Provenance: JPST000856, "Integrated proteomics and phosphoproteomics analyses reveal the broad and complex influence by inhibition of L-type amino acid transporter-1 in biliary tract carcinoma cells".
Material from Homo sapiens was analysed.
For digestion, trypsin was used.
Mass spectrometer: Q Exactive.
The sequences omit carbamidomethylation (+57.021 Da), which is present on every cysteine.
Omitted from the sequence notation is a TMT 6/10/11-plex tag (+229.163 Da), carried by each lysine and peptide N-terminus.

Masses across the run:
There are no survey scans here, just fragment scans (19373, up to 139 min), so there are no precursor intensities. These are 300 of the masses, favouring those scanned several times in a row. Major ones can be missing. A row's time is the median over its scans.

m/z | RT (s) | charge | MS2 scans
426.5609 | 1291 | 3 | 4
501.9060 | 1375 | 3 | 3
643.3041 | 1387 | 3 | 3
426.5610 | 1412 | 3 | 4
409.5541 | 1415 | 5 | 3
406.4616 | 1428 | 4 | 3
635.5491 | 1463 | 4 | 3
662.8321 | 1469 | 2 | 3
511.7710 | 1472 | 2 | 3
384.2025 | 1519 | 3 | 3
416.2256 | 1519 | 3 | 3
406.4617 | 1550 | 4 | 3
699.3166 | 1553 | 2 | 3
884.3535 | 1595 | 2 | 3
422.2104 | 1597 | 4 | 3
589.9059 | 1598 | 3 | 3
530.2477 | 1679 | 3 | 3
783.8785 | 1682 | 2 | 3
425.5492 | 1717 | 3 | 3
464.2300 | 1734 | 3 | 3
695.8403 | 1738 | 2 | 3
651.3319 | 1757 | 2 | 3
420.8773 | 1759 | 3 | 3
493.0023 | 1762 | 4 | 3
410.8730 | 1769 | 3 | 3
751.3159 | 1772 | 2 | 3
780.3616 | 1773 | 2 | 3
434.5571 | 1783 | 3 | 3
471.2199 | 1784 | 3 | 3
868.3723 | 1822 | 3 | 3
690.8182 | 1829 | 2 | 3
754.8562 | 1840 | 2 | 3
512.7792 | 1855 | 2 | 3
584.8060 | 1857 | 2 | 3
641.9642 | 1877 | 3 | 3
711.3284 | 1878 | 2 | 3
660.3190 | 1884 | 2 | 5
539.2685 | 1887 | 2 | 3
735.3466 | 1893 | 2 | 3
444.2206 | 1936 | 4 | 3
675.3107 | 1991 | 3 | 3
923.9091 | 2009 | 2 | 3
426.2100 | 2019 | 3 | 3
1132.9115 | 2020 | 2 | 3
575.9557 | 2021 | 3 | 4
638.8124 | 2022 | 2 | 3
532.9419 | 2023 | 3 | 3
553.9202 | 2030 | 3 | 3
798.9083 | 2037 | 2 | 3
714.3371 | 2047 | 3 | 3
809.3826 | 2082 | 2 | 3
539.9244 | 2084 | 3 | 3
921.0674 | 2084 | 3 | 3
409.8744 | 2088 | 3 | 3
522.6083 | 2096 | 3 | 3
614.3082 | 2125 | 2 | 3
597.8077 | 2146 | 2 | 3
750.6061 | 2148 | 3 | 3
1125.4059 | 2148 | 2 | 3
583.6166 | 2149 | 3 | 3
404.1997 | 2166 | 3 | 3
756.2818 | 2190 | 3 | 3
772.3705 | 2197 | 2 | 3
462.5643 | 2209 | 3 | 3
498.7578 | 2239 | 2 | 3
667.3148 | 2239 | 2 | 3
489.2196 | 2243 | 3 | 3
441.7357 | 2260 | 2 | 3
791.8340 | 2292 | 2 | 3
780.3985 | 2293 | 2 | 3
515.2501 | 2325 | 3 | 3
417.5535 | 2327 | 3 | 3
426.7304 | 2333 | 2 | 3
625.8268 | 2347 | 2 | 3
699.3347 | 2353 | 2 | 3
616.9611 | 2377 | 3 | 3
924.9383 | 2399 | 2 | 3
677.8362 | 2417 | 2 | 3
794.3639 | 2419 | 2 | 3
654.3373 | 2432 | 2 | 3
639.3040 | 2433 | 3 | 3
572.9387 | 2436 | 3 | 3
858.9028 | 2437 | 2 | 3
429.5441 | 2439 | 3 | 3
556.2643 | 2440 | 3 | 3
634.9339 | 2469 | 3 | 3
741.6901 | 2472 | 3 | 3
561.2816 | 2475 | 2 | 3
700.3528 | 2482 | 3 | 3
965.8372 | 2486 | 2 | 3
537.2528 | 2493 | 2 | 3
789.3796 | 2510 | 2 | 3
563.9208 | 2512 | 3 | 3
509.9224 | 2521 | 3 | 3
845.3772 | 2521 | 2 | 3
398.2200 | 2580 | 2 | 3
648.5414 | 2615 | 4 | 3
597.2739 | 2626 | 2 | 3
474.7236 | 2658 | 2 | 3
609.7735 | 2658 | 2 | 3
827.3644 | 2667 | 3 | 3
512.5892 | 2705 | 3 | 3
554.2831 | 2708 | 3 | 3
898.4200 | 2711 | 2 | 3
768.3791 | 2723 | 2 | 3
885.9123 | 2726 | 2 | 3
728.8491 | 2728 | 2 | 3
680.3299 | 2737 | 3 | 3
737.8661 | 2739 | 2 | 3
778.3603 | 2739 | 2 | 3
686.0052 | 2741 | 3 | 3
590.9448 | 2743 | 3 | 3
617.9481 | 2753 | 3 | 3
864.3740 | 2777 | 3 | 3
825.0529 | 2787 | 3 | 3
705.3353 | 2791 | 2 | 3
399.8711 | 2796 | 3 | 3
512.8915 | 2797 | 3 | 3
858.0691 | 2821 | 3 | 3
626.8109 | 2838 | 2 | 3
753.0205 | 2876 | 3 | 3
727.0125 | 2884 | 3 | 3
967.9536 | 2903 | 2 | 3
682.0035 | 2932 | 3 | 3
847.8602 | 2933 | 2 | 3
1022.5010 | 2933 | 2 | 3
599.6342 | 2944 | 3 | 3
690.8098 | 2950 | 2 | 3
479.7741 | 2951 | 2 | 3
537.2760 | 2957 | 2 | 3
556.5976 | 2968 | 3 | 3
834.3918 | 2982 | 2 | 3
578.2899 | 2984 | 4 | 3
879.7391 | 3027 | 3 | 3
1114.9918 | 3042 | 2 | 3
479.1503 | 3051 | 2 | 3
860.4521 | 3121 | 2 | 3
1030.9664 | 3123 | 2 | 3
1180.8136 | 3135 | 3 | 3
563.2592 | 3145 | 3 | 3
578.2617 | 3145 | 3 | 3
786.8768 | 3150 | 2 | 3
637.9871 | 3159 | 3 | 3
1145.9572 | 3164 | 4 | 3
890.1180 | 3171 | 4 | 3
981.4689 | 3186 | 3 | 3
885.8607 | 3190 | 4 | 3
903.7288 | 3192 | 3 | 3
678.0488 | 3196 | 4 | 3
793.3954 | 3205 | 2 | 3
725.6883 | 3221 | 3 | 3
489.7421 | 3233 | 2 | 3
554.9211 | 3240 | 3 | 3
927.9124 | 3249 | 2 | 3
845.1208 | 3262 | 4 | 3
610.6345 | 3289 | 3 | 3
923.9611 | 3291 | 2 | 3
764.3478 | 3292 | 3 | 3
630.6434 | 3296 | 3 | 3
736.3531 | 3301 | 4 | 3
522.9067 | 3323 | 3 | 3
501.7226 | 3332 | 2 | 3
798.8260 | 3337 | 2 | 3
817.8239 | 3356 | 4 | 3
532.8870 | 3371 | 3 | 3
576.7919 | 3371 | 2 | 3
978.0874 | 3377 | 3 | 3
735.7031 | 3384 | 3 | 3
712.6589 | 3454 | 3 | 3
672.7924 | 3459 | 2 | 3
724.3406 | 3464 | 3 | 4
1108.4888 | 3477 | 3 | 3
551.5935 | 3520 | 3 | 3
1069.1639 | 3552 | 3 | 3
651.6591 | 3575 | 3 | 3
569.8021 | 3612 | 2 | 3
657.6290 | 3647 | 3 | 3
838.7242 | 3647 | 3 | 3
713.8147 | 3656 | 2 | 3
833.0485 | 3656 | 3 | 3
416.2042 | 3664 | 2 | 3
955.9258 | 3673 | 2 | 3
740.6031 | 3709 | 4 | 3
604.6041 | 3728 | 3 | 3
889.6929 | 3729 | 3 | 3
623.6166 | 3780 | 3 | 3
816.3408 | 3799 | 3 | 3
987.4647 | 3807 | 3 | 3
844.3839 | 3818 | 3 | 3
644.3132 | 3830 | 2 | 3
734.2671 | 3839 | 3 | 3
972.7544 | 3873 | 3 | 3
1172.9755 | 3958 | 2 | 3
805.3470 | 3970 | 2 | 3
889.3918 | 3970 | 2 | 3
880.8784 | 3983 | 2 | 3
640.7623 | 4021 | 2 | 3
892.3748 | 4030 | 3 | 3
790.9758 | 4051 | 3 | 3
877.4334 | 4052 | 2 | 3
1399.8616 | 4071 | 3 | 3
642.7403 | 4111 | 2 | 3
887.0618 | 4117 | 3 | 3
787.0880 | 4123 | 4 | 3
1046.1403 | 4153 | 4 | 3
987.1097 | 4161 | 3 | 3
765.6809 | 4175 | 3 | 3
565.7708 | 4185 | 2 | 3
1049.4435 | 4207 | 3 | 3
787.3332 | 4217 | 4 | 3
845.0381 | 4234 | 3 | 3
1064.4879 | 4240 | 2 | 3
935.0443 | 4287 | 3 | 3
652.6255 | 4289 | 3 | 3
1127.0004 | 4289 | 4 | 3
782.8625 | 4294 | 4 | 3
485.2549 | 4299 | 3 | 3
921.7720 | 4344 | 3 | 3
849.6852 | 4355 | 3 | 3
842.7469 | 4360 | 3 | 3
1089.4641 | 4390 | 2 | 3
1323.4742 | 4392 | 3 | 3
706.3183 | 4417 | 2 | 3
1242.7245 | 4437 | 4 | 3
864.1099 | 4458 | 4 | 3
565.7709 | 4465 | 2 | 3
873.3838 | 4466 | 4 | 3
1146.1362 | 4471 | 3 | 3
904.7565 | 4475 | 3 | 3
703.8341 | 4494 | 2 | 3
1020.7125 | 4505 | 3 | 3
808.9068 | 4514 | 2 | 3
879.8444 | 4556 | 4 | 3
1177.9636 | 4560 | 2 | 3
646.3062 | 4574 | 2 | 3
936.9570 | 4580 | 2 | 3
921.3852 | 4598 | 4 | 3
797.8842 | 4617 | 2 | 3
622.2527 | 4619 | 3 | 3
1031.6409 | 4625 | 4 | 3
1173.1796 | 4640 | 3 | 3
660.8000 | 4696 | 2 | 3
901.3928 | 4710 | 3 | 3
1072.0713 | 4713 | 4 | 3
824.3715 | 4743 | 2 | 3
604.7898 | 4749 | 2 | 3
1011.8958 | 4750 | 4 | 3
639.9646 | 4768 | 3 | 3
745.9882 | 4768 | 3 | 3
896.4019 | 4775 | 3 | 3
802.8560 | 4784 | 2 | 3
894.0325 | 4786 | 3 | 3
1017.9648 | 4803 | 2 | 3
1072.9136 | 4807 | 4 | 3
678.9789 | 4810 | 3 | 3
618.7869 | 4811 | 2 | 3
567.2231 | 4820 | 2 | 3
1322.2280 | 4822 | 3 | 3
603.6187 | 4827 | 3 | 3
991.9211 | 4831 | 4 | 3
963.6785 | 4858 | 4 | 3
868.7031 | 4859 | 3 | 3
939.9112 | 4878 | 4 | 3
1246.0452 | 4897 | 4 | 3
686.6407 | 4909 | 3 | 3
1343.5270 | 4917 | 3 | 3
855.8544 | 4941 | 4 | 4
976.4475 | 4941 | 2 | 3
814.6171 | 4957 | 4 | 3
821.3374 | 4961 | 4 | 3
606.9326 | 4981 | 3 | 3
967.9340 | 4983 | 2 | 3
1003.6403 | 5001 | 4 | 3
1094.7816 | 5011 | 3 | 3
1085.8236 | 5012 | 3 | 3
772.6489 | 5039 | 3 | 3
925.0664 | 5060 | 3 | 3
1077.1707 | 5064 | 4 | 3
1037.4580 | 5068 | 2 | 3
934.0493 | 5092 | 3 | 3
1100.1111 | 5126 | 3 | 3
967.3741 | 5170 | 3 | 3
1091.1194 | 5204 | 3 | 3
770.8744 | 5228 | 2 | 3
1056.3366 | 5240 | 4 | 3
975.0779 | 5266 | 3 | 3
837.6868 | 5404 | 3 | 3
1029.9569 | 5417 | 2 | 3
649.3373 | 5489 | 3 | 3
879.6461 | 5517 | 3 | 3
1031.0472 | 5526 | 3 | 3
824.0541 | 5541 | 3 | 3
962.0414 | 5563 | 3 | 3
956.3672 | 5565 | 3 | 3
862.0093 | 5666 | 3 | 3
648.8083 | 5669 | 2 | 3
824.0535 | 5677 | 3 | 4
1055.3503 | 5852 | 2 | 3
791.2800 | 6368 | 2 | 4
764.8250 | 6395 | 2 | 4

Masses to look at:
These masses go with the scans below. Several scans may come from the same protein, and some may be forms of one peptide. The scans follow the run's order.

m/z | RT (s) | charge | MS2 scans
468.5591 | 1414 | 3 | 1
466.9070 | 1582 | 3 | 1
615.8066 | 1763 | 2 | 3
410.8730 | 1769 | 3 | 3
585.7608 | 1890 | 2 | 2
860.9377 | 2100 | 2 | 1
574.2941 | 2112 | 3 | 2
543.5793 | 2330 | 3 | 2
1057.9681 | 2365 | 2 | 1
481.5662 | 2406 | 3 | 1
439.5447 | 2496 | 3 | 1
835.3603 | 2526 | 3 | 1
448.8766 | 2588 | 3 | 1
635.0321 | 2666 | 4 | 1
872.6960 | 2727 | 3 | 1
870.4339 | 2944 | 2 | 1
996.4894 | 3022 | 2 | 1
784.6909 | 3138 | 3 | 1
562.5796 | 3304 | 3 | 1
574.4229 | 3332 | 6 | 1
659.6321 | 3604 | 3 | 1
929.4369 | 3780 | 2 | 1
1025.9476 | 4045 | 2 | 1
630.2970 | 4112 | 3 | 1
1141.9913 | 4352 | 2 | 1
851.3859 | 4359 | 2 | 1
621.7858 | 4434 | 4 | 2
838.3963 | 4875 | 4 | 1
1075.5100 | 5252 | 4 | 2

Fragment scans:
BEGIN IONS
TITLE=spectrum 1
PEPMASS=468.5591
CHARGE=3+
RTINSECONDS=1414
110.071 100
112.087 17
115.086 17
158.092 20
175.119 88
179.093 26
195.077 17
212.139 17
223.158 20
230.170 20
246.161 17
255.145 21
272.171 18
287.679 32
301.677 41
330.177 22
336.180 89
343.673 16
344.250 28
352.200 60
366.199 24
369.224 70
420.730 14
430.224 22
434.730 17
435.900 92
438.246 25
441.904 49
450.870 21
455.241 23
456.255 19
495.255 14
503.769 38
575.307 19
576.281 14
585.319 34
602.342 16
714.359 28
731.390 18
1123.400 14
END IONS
Possible peptides:
  RSEEHS[Phospho]PPR (0.99)
Peak identities: imm(H) = 110.071; prec-H3PO4(3+) = 435.900; y1 = 175.119; y3 = 369.224; y3-NH3 = 352.200; b3(2+) = 301.677; b3-NH3 = 585.319; b4-NH3 = 714.359; y4-H3PO4 = 438.246; b4(2+) = 366.199; y2-NH3 = 255.145; tag ion = 230.170; y1-NH3 = 158.092; y5-H3PO4 = 575.307; y2 = 272.171; b4 = 731.390; b5(2+) = 434.730; imm(R-NH3) = 112.087; b3 = 602.342

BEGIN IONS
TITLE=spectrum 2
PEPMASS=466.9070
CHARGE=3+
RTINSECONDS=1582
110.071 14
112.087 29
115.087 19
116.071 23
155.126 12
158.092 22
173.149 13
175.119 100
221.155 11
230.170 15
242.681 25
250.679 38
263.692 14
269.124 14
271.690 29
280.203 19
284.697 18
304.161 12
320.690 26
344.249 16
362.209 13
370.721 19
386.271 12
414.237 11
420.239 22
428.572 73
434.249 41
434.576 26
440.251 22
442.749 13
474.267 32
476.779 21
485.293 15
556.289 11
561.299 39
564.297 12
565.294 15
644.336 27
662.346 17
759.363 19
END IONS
Possible peptides:
  RRDT[Phospho]SGLER (0.98)
Peak identities: y1 = 175.119; prec-H3PO4(3+) = 434.249; y5 = 561.299; y4 = 474.267; b2(2+) = 271.690; imm(R-NH3) = 112.087; y6-H3PO4 = 644.336; b3-NH3(2+) = 320.690; y1-NH3 = 158.092; b4-H3PO4(2+) = 370.721; y7-H3PO4 = 759.363; tag ion = 230.170; b6-H3PO4(2+) = 442.749; y2 = 304.161; b1 = 386.271; b5-H3PO4(2+) = 414.237

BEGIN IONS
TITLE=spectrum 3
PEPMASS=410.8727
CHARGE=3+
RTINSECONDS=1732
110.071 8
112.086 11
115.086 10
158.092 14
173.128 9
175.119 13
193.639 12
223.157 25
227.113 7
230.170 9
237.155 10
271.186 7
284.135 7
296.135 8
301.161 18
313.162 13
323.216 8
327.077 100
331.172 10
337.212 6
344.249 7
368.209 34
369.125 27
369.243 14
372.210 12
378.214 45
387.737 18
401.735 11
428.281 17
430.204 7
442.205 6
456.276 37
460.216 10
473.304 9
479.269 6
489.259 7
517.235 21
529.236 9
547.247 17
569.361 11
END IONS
Possible peptides:
  RSISESS[Phospho]R (0.70)
  RSISES[Phospho]SR (0.25)
The fragments leave the site open.
Peak identities, taking the likeliest candidate: prec-H3PO4(3+) = 378.214; b2-NH3 = 456.276; y5-H3PO4 = 547.247; y1-NH3 = 158.092; y1 = 175.119; b1(2+) = 193.639; b3-NH3 = 569.361; imm(R-NH3) = 112.086; b5(2+) = 401.735; y3-H3PO4 = 331.172; b2(2+) = 237.155; y4-H3PO4 = 460.216; tag ion = 230.170; b2 = 473.304; b4(2+) = 337.212

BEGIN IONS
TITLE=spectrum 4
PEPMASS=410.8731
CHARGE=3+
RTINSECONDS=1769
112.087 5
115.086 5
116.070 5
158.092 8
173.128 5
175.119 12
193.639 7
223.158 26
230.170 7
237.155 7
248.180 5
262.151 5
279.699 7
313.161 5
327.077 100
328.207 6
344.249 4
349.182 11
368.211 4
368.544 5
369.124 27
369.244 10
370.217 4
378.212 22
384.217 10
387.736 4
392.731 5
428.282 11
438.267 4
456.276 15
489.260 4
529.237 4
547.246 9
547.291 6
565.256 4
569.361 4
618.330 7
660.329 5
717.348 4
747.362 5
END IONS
Possible peptides:
  RSIS[Phospho]ESSR (0.98)
Peak identities: prec-H3PO4(3+) = 378.212; b2-NH3 = 456.276; y1 = 175.119; y3 = 349.182; y5-H3PO4 = 547.246; y1-NH3 = 158.092; tag ion = 230.170; b1(2+) = 193.639; b2(2+) = 237.155; b4-H3PO4(2+) = 328.207; imm(R-NH3) = 112.087; y2 = 262.151; b5-H3PO4(2+) = 392.731; y6-H3PO4 = 660.329; y7-H3PO4 = 747.362; b3-NH3 = 569.361

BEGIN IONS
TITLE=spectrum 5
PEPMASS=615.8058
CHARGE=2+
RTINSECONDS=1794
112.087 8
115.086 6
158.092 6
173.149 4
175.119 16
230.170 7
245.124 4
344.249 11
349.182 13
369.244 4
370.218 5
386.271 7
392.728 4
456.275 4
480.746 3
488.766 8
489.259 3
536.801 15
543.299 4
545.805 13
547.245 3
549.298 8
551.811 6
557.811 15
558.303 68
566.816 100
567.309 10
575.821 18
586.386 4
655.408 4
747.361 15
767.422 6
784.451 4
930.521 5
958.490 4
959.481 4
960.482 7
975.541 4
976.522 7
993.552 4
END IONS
Possible peptides:
  RSIS[Phospho]ESSR (0.99)
Peak identities: prec-H3PO4(2+) = 566.816; y1 = 175.119; y7-H3PO4 = 747.361; y3 = 349.182; imm(R-NH3) = 112.087; b1 = 386.271; tag ion = 230.170; y1-NH3 = 158.092; b5-H3PO4(2+) = 392.728; b4-H3PO4 = 655.408; y2-NH3 = 245.124; b5-H3PO4 = 784.451; b2-NH3 = 456.275; b3 = 586.386; y5-H3PO4 = 547.245

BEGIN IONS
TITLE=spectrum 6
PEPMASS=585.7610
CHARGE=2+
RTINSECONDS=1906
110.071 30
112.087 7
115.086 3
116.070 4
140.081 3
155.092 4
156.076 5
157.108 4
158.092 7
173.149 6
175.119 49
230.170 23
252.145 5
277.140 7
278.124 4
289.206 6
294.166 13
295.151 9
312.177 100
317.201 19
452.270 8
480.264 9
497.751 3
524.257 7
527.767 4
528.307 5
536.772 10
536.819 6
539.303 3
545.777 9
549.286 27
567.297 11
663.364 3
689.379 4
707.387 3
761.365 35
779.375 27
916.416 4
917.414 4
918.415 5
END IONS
Possible peptides:
  SYS[Phospho]PDHR (0.99)
Peak identities: y2 = 312.177; y1 = 175.119; b5-H3PO4 = 761.365; imm(H) = 110.071; b3-H3PO4 = 549.286; tag ion = 230.170; b1 = 317.201; y2-H2O = 294.166; prec-H3PO4(2+) = 536.772; y2-NH3 = 295.151; b2 = 480.264; a2 = 452.270; y4 = 524.257; imm(R-NH3) = 112.087; y1-NH3 = 158.092; a1 = 289.206; y1-H2O = 157.108

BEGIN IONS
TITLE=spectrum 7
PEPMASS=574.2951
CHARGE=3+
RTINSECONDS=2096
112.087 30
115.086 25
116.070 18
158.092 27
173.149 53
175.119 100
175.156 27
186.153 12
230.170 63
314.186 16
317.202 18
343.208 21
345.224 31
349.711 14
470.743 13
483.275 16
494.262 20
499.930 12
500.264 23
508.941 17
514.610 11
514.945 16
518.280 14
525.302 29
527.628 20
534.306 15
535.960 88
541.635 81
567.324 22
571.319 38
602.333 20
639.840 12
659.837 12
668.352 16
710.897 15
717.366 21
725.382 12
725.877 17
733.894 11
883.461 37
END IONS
Possible peptides:
  S[Phospho]RERPSQPEGLR (0.85)
  SRERPS[Phospho]QPEGLR (0.05)
The fragments leave the site open.
Peak identities, taking the likeliest candidate: y1 = 175.119; prec-H3PO4(3+) = 541.635; tag ion = 230.170; y5 = 571.319; y8 = 883.461; y3 = 345.224; imm(R-NH3) = 112.087; y1-NH3 = 158.092; b10-H3PO4(2+) = 668.352; b9-H3PO4(2+) = 639.840

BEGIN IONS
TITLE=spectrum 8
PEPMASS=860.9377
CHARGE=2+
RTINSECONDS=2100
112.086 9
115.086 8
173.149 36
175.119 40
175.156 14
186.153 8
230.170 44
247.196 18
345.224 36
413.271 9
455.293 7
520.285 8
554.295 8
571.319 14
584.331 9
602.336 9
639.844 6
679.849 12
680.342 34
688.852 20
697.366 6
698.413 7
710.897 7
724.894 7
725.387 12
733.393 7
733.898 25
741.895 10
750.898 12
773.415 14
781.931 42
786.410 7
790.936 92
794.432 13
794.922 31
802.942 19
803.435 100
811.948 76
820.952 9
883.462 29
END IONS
Same neutral mass as scan 7, in a different charge state and at about the same time. Recurring here: scan 7's y1, y3, y5 and y8.
Possible peptides:
  S[Phospho]RERPSQPEGLR (0.99)
Peak identities: prec-H3PO4(2+) = 811.948; tag ion = 230.170; y1 = 175.119; y3 = 345.224; y8 = 883.462; y5 = 571.319; b3-H3PO4 = 584.331; imm(R-NH3) = 112.086; y5-NH3 = 554.295; y9(2+) = 520.285; y7 = 786.410; b11-H3PO4(2+) = 724.894; b2-H3PO4 = 455.293; b9-H3PO4(2+) = 639.844

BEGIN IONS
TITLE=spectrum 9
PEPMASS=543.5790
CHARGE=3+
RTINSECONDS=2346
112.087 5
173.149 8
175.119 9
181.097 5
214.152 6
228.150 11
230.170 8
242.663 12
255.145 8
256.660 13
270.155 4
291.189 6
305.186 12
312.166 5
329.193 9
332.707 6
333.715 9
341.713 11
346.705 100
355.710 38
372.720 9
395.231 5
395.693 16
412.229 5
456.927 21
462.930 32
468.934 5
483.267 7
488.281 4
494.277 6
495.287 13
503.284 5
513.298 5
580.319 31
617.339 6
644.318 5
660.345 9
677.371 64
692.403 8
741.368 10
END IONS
Possible peptides:
  S[Phospho]RGPT[Phospho]PPAM[Oxidation]GPR (0.99)
Peak identities: y7-CH4SO = 677.371; y6-CH4SO = 580.319; b5-H3PO4(2+) = 395.693; b3-H3PO4(2+) = 256.660; b4-H3PO4(2+) = 305.186; b2-H3PO4(2+) = 228.150; y7 = 741.368; y1 = 175.119; y3 = 329.193; y2-NH3 = 255.145; tag ion = 230.170; y5-CH4SO = 483.267; imm(R-NH3) = 112.087; y4-CH4SO = 412.229; y6 = 644.318; y3-NH3 = 312.166

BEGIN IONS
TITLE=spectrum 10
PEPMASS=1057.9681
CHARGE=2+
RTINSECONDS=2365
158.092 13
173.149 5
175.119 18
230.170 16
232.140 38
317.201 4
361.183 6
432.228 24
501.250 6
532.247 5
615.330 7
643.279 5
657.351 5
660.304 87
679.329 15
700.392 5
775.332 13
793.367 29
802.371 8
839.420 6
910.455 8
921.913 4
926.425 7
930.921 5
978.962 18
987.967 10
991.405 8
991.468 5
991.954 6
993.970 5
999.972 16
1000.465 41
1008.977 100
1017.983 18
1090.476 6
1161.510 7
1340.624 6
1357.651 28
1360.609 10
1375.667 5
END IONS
Possible peptides:
  SDS[Phospho]RAQAVSEDAGGNEGR (0.99)
Peak identities: prec-H3PO4(2+) = 1008.977; y7 = 660.304; y2 = 232.140; y16-H3PO4(2+) = 793.367; b11-H3PO4 = 1357.651; b2 = 432.228; y1 = 175.119; tag ion = 230.170; b11-H3PO4(2+) = 679.329; y1-NH3 = 158.092; y8 = 775.332; y14 = 1360.609; y10 = 991.405; y12 = 1161.510; y11 = 1090.476; y3 = 361.183; b3-H3PO4 = 501.250; b4-H3PO4 = 657.351; y7-NH3 = 643.279; y5 = 532.247; b1 = 317.201

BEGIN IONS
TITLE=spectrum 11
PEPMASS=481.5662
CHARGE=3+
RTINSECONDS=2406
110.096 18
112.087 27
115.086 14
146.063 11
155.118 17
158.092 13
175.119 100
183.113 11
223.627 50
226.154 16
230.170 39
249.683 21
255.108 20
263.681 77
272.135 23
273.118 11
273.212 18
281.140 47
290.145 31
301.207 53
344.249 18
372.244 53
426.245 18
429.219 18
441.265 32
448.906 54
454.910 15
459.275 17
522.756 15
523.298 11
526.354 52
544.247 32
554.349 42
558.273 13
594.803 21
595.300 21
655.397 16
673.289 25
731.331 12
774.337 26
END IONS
Possible peptides:
  AAS[Phospho]LTEDRDR (0.85)
  AASLT[Phospho]EDRDR (0.10)
The fragments leave the site open.
Peak identities, taking the likeliest candidate: y1 = 175.119; prec-H3PO4(3+) = 448.906; b1 = 301.207; b2 = 372.244; y3(2+) = 223.627; y4(2+) = 281.140; b4-H3PO4 = 554.349; tag ion = 230.170; y4-NH3 = 544.247; b3-H3PO4 = 441.265; y2 = 290.145; imm(R-NH3) = 112.087; y6-NH3 = 774.337; y5-NH3 = 673.289; y2-H2O = 272.135; a1 = 273.212; a2 = 344.249; y3-NH3 = 429.219; b5-H3PO4 = 655.397; y9-H3PO4(2+) = 522.756; y1-NH3 = 158.092; y2-NH3 = 273.118

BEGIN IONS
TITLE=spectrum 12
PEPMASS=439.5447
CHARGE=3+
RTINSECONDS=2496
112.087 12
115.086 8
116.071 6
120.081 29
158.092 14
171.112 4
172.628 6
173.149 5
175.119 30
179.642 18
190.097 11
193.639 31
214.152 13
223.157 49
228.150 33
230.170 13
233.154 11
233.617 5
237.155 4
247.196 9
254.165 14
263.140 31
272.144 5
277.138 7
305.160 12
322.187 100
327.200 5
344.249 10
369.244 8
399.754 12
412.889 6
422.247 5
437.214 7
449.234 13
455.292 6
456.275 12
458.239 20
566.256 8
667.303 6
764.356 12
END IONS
Possible peptides:
  RS[Phospho]PTEDFR (0.99)
Peak identities: y2 = 322.187; b2-H3PO4(2+) = 228.150; b1(2+) = 193.639; y1 = 175.119; imm(F) = 120.081; y1-NH3 = 158.092; tag ion = 230.170; b6-H3PO4(2+) = 449.234; y2-NH3 = 305.160; y6 = 764.356; imm(R-NH3) = 112.087; y4 = 566.256; y3 = 437.214; b2(2+) = 277.138; b2-H3PO4 = 455.292; y5 = 667.303; b4-H3PO4(2+) = 327.200

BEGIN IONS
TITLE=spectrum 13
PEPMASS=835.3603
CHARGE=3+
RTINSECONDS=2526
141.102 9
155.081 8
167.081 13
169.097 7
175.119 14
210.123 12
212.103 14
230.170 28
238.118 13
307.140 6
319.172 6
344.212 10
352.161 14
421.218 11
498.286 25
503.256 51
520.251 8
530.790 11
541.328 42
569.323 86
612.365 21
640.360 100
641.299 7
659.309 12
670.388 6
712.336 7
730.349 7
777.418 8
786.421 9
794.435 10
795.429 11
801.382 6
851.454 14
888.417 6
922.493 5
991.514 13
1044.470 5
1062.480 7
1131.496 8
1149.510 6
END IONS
Possible peptides:
  GGPGAAPGGAS[Phospho]PASSSSAASS[Phospho]PSSGR (0.80)
  GGPGAAPGGAS[Phospho]PASSSSAAS[Phospho]SPSSGR (0.15)
The fragments leave the site open.
Peak identities, taking the likeliest candidate: b6 = 640.360; b5 = 569.323; y5 = 503.256; a5 = 541.328; tag ion = 230.170; b4 = 498.286; a6 = 612.365; GPG internal = 212.103; b9 = 851.454; y1 = 175.119; b11-H3PO4 = 991.514; y7-H3PO4 = 659.309; b2 = 344.212; b8 = 794.435; AP-CO internal = 141.102; GP internal = 155.081; y8-H3PO4 = 730.349; AP internal = 169.097; y12-H3PO4 = 1062.480; y9-H3PO4 = 801.382; y10-H3PO4 = 888.417; y13-H3PO4 = 1149.510; y3 = 319.172; b10 = 922.493

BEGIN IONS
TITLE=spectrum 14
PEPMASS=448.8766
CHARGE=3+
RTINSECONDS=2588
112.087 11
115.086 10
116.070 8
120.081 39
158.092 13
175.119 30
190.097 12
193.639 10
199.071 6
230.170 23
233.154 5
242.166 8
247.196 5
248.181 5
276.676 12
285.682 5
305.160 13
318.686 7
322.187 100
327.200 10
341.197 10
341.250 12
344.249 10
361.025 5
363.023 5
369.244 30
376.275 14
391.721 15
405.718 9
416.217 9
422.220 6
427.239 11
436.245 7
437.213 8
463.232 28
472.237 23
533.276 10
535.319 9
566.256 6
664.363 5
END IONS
Possible peptides:
  RPS[Phospho]EEDFR (0.99)
Peak identities: y2 = 322.187; imm(F) = 120.081; y1 = 175.119; b6-H3PO4(2+) = 463.232; tag ion = 230.170; y2-NH3 = 305.160; y1-NH3 = 158.092; b3-H3PO4(2+) = 276.676; imm(R-NH3) = 112.087; b1(2+) = 193.639; b4-H3PO4(2+) = 341.197; prec-H3PO4(3+) = 416.217; b5-H3PO4(2+) = 405.718; b2(2+) = 242.166; y3 = 437.213; y4 = 566.256

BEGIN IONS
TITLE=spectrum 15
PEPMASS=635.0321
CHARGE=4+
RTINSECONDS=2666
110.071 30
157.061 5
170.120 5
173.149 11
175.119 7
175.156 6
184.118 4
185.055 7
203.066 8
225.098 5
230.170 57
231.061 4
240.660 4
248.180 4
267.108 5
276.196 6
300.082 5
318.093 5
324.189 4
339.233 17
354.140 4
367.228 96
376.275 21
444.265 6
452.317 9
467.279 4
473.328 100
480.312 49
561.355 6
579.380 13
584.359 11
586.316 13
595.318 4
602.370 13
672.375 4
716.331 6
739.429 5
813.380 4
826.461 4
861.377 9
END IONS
Possible peptides:
  HIVSN[Deamidated]DS[Phospho]SDSDDESHEPK (0.20)
  HIVSNDS[Phospho]SDSDDESHEPK with an M+1 precursor (0.20)
  HIVS[Phospho]NDSSDSDDESHEPK with an M+1 precursor (0.15)
  HIVSNDSSDS[Phospho]DDESHEPK with an M+1 precursor (0.15)
  anything else (0.30)
Peak identities, taking the likeliest candidate: y2 = 473.328; b1 = 367.228; tag ion = 230.170; b2 = 480.312; imm(H) = 110.071; y1 = 376.275; a1 = 339.233; y3 = 602.370; b3 = 579.380; y3-H2O = 584.359; a2 = 452.317; SN[Deamidated] internal = 203.066; SN[Deamidated]-H2O internal = 185.055; SN[Deamidated]D internal = 318.093; SN[Deamidated]D-H2O internal = 300.082; SH internal = 225.098; y4 = 739.429; HE internal = 267.108; ESH internal = 354.140; N[Deamidated]D internal = 231.061; y5 = 826.461; b2(2+) = 240.660; b1(2+) = 184.118

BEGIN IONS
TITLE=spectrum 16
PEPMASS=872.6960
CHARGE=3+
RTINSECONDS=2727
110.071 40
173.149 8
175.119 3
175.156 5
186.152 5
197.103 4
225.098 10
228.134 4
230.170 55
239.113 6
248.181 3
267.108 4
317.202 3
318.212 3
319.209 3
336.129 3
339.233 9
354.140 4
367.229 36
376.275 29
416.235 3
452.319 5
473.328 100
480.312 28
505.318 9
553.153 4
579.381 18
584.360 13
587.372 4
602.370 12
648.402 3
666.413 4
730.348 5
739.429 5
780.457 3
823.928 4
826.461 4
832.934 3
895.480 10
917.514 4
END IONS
Possible peptides:
  HIVSNDS[Phospho]SDS[Phospho]DDESHEPK (0.35)
  HIVSNDS[Phospho]S[Phospho]DSDDESHEPK (0.30)
  HIVSNDSS[Phospho]DS[Phospho]DDESHEPK (0.20)
  anything else (0.15)
The fragments leave the site open.
Peak identities, taking the likeliest candidate: y2 = 473.328; tag ion = 230.170; imm(H) = 110.071; b1 = 367.229; y1 = 376.275; b2 = 480.312; b3 = 579.381; y3-H2O = 584.360; y3 = 602.370; b6 = 895.480; SH internal = 225.098; a1 = 339.233; HE-CO internal = 239.113; a2 = 452.319; y4 = 739.429; b4 = 666.413; SH-CO internal = 197.103; ESH internal = 354.140; y5 = 826.461; HE internal = 267.108; b4-H2O = 648.402; ESH-H2O internal = 336.129; b5 = 780.457

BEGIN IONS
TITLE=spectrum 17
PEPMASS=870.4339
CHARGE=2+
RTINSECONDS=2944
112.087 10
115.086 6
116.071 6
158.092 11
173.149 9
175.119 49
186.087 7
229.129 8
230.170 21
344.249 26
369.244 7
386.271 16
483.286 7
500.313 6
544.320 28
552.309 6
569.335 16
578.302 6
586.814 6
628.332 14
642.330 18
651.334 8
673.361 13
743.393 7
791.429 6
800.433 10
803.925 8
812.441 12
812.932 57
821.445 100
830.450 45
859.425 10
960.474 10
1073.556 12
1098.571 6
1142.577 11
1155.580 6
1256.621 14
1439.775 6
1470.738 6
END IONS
Possible peptides:
  RNS[Phospho]LTGEEGQLAR (0.99)
Peak identities: prec-H3PO4(2+) = 821.445; y1 = 175.119; y5 = 544.320; tag ion = 230.170; b10-H3PO4(2+) = 642.330; b1 = 386.271; b3-H3PO4 = 569.335; y12-H3PO4 = 1256.621; y6 = 673.361; y10 = 1073.556; y11-H3PO4 = 1142.577; y1-NH3 = 158.092; y8 = 859.425; y9 = 960.474; imm(R-NH3) = 112.087; y2-NH3 = 229.129; b2-NH3 = 483.286; GQ internal = 186.087; b8-H3PO4 = 1098.571; b9-H3PO4(2+) = 578.302; b2 = 500.313

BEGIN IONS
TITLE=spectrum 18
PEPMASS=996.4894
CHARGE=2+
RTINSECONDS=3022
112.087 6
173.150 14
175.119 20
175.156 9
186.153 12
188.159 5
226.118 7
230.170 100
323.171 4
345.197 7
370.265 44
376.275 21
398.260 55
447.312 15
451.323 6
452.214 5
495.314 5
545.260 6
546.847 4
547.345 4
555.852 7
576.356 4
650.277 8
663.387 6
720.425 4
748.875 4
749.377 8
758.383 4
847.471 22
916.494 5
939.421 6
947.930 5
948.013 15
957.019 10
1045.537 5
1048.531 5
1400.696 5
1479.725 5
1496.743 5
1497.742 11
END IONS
Possible peptides:
  PAPPQEES[Phospho]PSSEAK (0.99)
Peak identities: tag ion = 230.170; b2 = 398.260; a2 = 370.265; y6 = 847.471; y1 = 376.275; y2 = 447.312; y12-H3PO4(2+) M+1 = 749.377; y4 = 663.387; y12-H3PO4 = 1496.743; y8-H3PO4 = 1045.537; y7-H3PO4 = 916.494; PPQE internal = 452.214; b3 = 495.314; y3 = 576.356; PPQ internal = 323.171; b5 = 720.425; y12-H3PO4(2+) = 748.875

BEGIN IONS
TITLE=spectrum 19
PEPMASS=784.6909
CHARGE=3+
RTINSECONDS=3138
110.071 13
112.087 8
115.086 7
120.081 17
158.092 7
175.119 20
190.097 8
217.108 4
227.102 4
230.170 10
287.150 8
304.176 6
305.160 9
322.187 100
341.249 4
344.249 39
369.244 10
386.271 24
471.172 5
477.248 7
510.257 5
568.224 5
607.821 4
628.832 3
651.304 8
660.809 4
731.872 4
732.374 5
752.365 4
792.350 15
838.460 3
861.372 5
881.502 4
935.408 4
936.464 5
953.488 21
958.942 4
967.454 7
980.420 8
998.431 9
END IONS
Possible peptides:
  RPPEEDFRHS[Phospho]PEEDFR (0.99)
Peak identities: y2 = 322.187; b1 = 386.271; b6 = 953.488; y1 = 175.119; imm(F) = 120.081; y6 = 792.350; imm(H) = 110.071; tag ion = 230.170; y2-NH3 = 305.160; y8-H3PO4 = 998.431; y10-H3PO4(2+) = 651.304; imm(R-NH3) = 112.087; y1-NH3 = 158.092; b6(2+) = 477.248; y2-H2O = 304.176; b10-H3PO4(2+) M+1 = 732.374; PPEED internal = 568.224; y7-H3PO4 = 861.372; b6-NH3 = 936.464; y7-H2O(2+) = 471.172; b10-H3PO4(2+) = 731.872; PE internal = 227.102; b5 = 838.460; b8(2+) = 628.832

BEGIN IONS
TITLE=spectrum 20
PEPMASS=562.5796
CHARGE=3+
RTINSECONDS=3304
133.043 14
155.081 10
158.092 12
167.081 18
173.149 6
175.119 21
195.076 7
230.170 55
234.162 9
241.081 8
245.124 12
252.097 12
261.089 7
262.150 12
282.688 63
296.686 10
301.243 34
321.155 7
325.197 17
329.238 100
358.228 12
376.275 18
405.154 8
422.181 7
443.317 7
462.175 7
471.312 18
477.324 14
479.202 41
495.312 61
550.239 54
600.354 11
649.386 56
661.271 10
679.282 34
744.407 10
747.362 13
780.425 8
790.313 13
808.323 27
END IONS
Possible peptides:
  VPS[Phospho]PGMEEAGCSR (0.99)
Peak identities: b1 = 329.238; b3-H3PO4 = 495.312; b5-H3PO4 = 649.386; tag ion = 230.170; y5 = 550.239; y4 = 479.202; y6 = 679.282; a1 = 301.243; y7 = 808.323; y1 = 175.119; imm(C(cam)) = 133.043; y7-H2O = 790.313; b5 = 747.362; y2 = 262.150; y1-NH3 = 158.092; y2-NH3 = 245.124; PG internal = 155.081; y6-H2O = 661.271; b6-H3PO4 = 780.425; y3-NH3 = 405.154; y4-NH3 = 462.175; y3 = 422.181; ME internal = 261.089

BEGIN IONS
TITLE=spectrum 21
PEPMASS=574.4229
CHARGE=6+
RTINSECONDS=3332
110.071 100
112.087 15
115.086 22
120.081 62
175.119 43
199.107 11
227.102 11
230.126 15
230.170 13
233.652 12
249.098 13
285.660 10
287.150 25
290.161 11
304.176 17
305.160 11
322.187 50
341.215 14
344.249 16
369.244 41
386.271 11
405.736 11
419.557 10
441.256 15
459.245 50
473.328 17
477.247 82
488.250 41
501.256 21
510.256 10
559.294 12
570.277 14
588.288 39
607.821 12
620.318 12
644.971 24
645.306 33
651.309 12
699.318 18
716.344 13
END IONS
Against scan 19, the neutral mass is about 1089.44 Da heavier. Recurring here: scan 19's b1, b6(2+), y1 and y2.
Possible peptides:
  RPPEEDFRHS[Phospho]PEEDFRQS[Phospho]PQEHFR (0.90)
Peak identities: imm(H) = 110.071; b6(2+) = 477.247; imm(F) = 120.081; y2 = 322.187; y3 = 459.245; y1 = 175.119; y4 = 588.288; y5-NH3 = 699.318; y2-H2O = 304.176; y3(2+) = 230.126; imm(R-NH3) = 112.087; y4-H2O = 570.277; y5 = 716.344; tag ion = 230.170; b8-NH3(2+) = 620.318; b2-NH3(2+) = 233.652; PE internal = 227.102; y2-NH3 = 305.160; PE-CO internal = 199.107; b1 = 386.271; b8(3+) = 419.557

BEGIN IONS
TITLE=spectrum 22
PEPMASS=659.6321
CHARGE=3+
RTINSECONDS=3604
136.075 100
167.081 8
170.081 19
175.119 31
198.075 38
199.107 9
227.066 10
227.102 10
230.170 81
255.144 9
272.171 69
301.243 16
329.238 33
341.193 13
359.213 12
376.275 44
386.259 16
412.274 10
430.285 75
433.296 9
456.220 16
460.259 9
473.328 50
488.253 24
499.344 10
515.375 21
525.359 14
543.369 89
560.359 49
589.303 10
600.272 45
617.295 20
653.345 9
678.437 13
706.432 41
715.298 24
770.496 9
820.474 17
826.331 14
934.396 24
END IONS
Possible peptides:
  VTLYNTDQDGSDS[Phospho]PR (0.99)
Peak identities: imm(Y) = 136.075; b3 = 543.369; tag ion = 230.170; b2 = 430.285; y2 = 272.171; y6-H3PO4 = 600.272; b4 = 706.432; b1 = 329.238; y1 = 175.119; y7-H3PO4 = 715.298; a3 = 515.375; b5 = 820.474; y4-H3PO4 = 456.220; a1 = 301.243; b3-H2O = 525.359; y3-H3PO4 = 341.193; a4 = 678.437; b2-H2O = 412.274; y2-NH3 = 255.144

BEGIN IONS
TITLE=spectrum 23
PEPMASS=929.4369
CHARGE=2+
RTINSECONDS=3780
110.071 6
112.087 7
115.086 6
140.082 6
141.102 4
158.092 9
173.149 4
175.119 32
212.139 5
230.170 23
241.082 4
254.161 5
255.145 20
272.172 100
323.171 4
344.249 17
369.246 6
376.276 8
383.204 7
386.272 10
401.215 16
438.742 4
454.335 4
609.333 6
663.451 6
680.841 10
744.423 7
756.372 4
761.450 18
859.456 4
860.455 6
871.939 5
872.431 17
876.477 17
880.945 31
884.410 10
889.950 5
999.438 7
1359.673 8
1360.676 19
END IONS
Possible peptides:
  RLFDDEAS[Phospho]VDEPR (0.99)
Peak identities: y2 = 272.172; y1 = 175.119; tag ion = 230.170; y2-NH3 = 255.145; b4 = 761.450; b5 = 876.477; y3 = 401.215; b1 = 386.272; y8-H3PO4 = 884.410; y1-NH3 = 158.092; b10-H3PO4 = 1359.673; y3-H2O = 383.204; imm(R-NH3) = 112.087; y9-H3PO4 = 999.438; b4-NH3 = 744.423; y2-H2O = 254.161; b5-NH3 = 859.456

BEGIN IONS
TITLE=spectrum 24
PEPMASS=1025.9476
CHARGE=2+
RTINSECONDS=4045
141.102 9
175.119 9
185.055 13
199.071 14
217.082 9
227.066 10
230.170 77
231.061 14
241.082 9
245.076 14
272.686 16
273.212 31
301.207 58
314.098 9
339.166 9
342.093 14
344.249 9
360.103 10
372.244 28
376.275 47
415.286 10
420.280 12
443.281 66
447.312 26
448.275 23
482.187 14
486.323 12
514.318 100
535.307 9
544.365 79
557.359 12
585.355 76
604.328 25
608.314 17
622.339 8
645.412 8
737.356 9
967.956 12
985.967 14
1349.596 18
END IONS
Possible peptides:
  AFSS[Phospho]PQEEEEAGFTGR (0.90)
Peak identities: tag ion = 230.170; b1 = 301.207; a1 = 273.212; b4-H3PO4 = 604.328; b2 = 448.275; y12 = 1349.596; y6 = 608.314; a2 = 420.280; y7 = 737.356; b3 = 535.307; y1 = 175.119

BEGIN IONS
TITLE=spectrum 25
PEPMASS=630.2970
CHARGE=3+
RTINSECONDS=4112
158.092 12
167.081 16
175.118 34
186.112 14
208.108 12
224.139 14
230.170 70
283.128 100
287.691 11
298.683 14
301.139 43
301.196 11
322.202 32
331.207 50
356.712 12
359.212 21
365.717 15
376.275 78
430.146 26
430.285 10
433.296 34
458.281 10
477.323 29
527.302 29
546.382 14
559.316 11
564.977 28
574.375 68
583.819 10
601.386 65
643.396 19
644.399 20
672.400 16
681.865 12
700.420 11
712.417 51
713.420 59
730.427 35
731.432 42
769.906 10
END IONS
Possible peptides:
  EVS[Phospho]PGS[Phospho]RDILDGVR (0.99)
Peak identities: tag ion = 230.170; y3 = 331.207; y1 = 175.118; b3-H3PO4 = 527.302; b1 = 359.212; y6 = 672.400; y1-NH3 = 158.092; y5 = 559.316; a2 = 430.285; y11-H3PO4(2+) = 583.819; b2 = 458.281

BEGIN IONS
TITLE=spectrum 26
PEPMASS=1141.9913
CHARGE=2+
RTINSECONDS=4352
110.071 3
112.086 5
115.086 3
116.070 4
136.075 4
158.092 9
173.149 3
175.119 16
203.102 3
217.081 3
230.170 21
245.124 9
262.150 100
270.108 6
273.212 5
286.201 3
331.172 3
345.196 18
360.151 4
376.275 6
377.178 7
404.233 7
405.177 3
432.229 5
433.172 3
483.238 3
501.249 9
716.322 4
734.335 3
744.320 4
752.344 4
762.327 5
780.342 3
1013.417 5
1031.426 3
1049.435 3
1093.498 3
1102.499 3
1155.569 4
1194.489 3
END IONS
Possible peptides:
  DSSTCPGDYVLS[Phospho]VSEN[Deamidated]SR (0.85)
  anything else (0.15)
Peak identities: y2 = 262.150; tag ion = 230.170; b1 = 345.196; y1 = 175.119; y1-NH3 = 158.092; b3-H2O = 501.249; y2-NH3 = 245.124; y3 = 377.178; a2 = 404.233; PGD internal = 270.108; b5-H2O = 762.327; b2 = 432.229; imm(R-NH3) = 112.086; imm(Y) = 136.075; y3-NH3 = 360.151; a5 = 752.344; b8-H2O = 1031.426; b8 = 1049.435; b9-H2O = 1194.489; SE internal = 217.081; PGDY internal = 433.172; b5 = 780.342

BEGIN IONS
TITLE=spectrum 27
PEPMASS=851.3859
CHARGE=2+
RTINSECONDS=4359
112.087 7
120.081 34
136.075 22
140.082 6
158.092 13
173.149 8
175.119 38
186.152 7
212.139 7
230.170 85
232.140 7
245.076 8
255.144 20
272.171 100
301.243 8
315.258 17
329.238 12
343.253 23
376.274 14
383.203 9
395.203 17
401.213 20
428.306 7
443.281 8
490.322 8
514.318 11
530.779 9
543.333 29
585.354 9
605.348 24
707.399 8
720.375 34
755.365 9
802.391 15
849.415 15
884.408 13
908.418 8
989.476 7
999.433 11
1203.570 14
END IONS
Relative to scan 23, the neutral mass is about 156.10 Da lighter. Recurring here: that scan's y1, y2 and y3. Shifted by that mass: scan 23's b4 to 605.348 (b3 here), b5 to 720.375 (b4 here).
Possible peptides:
  LFDDEAS[Phospho]VDEPR (0.99)
Peak identities: y2 = 272.171; tag ion = 230.170; y1 = 175.119; b4 = 720.375; imm(F) = 120.081; b3 = 605.348; b1 = 343.253; y2-NH3 = 255.144; y3 = 401.213; a1 = 315.258; b5 = 849.415; prec-H3PO4(2+) = 802.391; b9-H3PO4 = 1203.570; y1-NH3 = 158.092; y8-H3PO4 = 884.408; y9-H3PO4 = 999.433; y3-H2O = 383.203; y7-H3PO4 = 755.365; b2 = 490.322; DE internal = 245.076; b7-H3PO4 = 989.476; imm(R-NH3) = 112.087

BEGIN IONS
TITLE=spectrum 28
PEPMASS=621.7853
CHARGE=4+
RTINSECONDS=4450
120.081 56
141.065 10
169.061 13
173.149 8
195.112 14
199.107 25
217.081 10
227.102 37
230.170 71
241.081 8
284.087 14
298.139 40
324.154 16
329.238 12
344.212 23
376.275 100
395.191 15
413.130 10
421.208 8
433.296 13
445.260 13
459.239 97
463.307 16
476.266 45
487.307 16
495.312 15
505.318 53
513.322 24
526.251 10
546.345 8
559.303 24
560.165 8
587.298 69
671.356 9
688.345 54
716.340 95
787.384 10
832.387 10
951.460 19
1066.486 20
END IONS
Possible peptides:
  NDQEPPPEALDFS[Phospho]DDEK (0.99)
Peak identities: y1 = 376.275; b2 = 459.239; b4 = 716.340; tag ion = 230.170; b3 = 587.298; imm(F) = 120.081; a4 = 688.345; y2 = 505.318; PEA internal = 298.139; EP internal = 227.102; EP-CO internal = 199.107; a3 = 559.303; b1 = 344.212; y7-H3PO4 = 1066.486; y6-H3PO4 = 951.460; EPP internal = 324.154; y2-H2O = 487.307; PPEA internal = 395.191; PP internal = 195.112; y12-H3PO4(2+) = 787.384; PEALD internal = 526.251; EPPP internal = 421.208

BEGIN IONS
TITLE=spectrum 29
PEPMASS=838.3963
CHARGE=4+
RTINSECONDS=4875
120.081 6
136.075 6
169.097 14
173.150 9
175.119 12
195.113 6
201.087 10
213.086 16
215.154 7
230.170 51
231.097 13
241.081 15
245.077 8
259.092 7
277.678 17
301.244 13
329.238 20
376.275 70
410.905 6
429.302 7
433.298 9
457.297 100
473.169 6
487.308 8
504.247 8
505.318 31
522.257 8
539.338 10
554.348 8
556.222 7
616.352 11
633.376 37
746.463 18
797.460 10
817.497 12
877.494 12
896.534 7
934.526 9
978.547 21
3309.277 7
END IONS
Possible peptides:
  VQPPPETPAEEEMETET[Phospho]EAEALQEK (0.45)
  VQPPPETPAEEEMET[Phospho]ETEAEALQEK (0.40)
  anything else (0.15)
The fragments leave the site open.
Peak identities, taking the likeliest candidate: b2 = 457.297; y1 = 376.275; tag ion = 230.170; y3 = 633.376; y2 = 505.318; b7 = 978.547; b1 = 329.238; y4 = 746.463; ET-H2O internal = 213.086; EE-H2O internal = 241.081; PA internal = 169.097; ET internal = 231.097; a1 = 301.244; b6 = 877.494; y5 = 817.497; y3-NH3 = 616.352; AE internal = 201.087; b3 = 554.348; y2-H2O = 487.308; PPPET internal = 522.257; a2 = 429.302; EE internal = 259.092; PAEEE internal = 556.222; PP internal = 195.113

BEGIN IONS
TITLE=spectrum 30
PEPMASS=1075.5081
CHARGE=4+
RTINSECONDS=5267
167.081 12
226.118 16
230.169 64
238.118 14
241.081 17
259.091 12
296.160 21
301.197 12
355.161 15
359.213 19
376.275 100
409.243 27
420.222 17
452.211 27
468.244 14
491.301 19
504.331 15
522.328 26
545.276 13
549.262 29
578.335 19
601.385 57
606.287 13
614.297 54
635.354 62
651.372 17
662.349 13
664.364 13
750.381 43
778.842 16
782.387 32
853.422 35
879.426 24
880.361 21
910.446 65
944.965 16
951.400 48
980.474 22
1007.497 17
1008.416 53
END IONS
Possible peptides:
  EGES[Phospho]PAAGPPPQELVEEEPSAPPTLLEEETEDGSDK (0.90)
Peak identities: y1 = 376.275; b8-H3PO4 = 910.446; tag ion = 230.169; y4 = 635.354; b4-H3PO4 = 614.297; b8 = 1008.416; b7 = 951.400; y5 = 750.381; b7-H3PO4 = 853.422; b6-H3PO4 = 782.387; PPPQE internal = 549.262; PPTL internal = 409.243; PPQE internal = 452.211; PPTLL internal = 522.328; y6 = 879.426; y7 = 980.474; b6 = 880.361; PPT internal = 296.160; y3 = 578.335; b1 = 359.213; y2 = 491.301; EE-H2O internal = 241.081; b9-H3PO4 = 1007.497; PPTLLE internal = 651.372; PPPQ internal = 420.222; y15(2+) = 944.965; PQ internal = 226.118; PQE internal = 355.161; PQEL internal = 468.244; PPPQEL internal = 662.349; b3 = 545.276; PPQELV internal = 664.364; EE internal = 259.091

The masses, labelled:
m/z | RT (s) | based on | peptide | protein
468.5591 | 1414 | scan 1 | RSEEHS[Phospho]PPR | RBM12B
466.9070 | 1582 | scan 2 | RRDT[Phospho]SGLER | PNN
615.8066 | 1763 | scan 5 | RSIS[Phospho]ESSR | PNN
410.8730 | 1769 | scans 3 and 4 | RSIS[Phospho]ESSR | PNN
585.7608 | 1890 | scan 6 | SYS[Phospho]PDHR | ELOA
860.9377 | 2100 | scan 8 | S[Phospho]RERPSQPEGLR | EIF4G1
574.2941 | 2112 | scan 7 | S[Phospho]RERPSQPEGLR (site uncertain) | EIF4G1
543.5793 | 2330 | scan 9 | S[Phospho]RGPT[Phospho]PPAM[Oxidation]GPR | MAP7D1
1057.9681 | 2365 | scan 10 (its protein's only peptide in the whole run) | SDS[Phospho]RAQAVSEDAGGNEGR | EIF3B (rests on one peptide)
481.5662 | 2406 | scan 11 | AAS[Phospho]LTEDRDR (site uncertain) | EIF4G1
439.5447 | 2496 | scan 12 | RS[Phospho]PTEDFR | RBM12B
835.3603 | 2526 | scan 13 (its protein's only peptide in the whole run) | GGPGAAPGGAS[Phospho]PASSSSAASS[Phospho]PSSGR (site uncertain) | KLF16 (rests on one peptide)
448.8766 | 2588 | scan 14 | RPS[Phospho]EEDFR | RBM12B
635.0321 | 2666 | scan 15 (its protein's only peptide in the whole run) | HIVSN[Deamidated]DS[Phospho]SDSDDESHEPK (only a guess) | PLA2G4A, if the peptide is right (rests on one peptide)
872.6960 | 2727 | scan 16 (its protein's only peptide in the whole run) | HIVSNDS[Phospho]SDS[Phospho]DDESHEPK (site uncertain) | PLA2G4A (rests on one peptide)
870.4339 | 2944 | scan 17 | RNS[Phospho]LTGEEGQLAR | SGPP1
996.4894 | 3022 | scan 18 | PAPPQEES[Phospho]PSSEAK | MAP7D1
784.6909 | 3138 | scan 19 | RPPEEDFRHS[Phospho]PEEDFR | RBM12B
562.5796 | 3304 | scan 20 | VPS[Phospho]PGMEEAGCSR | UIMC1
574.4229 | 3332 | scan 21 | RPPEEDFRHS[Phospho]PEEDFRQS[Phospho]PQEHFR | RBM12B
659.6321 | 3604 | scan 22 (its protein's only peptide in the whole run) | VTLYNTDQDGSDS[Phospho]PR | FOXJ3 (rests on one peptide)
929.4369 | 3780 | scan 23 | RLFDDEAS[Phospho]VDEPR | PATJ
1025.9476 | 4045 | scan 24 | AFSS[Phospho]PQEEEEAGFTGR | ELOA
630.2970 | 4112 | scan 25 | EVS[Phospho]PGS[Phospho]RDILDGVR | UIMC1
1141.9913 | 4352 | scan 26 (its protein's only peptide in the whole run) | DSSTCPGDYVLS[Phospho]VSEN[Deamidated]SR | CRKL (rests on one peptide)
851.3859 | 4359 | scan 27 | LFDDEAS[Phospho]VDEPR | PATJ
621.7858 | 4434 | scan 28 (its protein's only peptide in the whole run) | NDQEPPPEALDFS[Phospho]DDEK | NAF1 (rests on one peptide)
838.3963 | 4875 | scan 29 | VQPPPETPAEEEMETET[Phospho]EAEALQEK (site uncertain) | PELP1
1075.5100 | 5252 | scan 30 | EGES[Phospho]PAAGPPPQELVEEEPSAPPTLLEEETEDGSDK | PELP1

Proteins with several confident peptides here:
- Scans 1, 12, 14, 19 and 21: 5 peptides of RNA-binding protein 12B (RBM12B, Q8IXT5). These scans cover residues 249-257, 589-596, 637-644 and 701-724 of its 1001 residues.
- Scans 2, 3, 4 and 5: 2 peptides of Pinin (PNN, Q9H307). These scans cover residues 654-662 and 689-696 of its 717 residues.
- Scans 6 and 24: 2 peptides of Elongin-A (ELOA, Q14241). These scans cover residues 123-129 and 513-528 of its 772 residues.
- Scans 7, 8 and 11: 2 peptides of Eukaryotic translation initiation factor 4 gamma 1 (EIF4G1, Q04637). These scans cover residues 1194-1205 and 1207-1216 of its 1599 residues.
- Scans 9 and 18: 2 peptides of MAP7 domain-containing protein 1 (MAP7D1, Q3KQU3). These scans cover residues 79-104 of its 841 residues.
- Scans 20 and 25: 2 peptides of BRCA1-A complex subunit RAP80 (UIMC1, Q96RL1). These scans cover residues 461-474 and 651-663 of its 719 residues.
- Scans 23 and 27: 2 peptides of InaD-like protein (PATJ, Q8NI35). These scans cover residues 638-650 of its 1801 residues.
- Scans 29 and 30: 2 peptides of Proline-, glutamic acid- and leucine-rich protein 1 (PELP1, Q8IZL8). These scans cover residues 1040-1100 of its 1130 residues.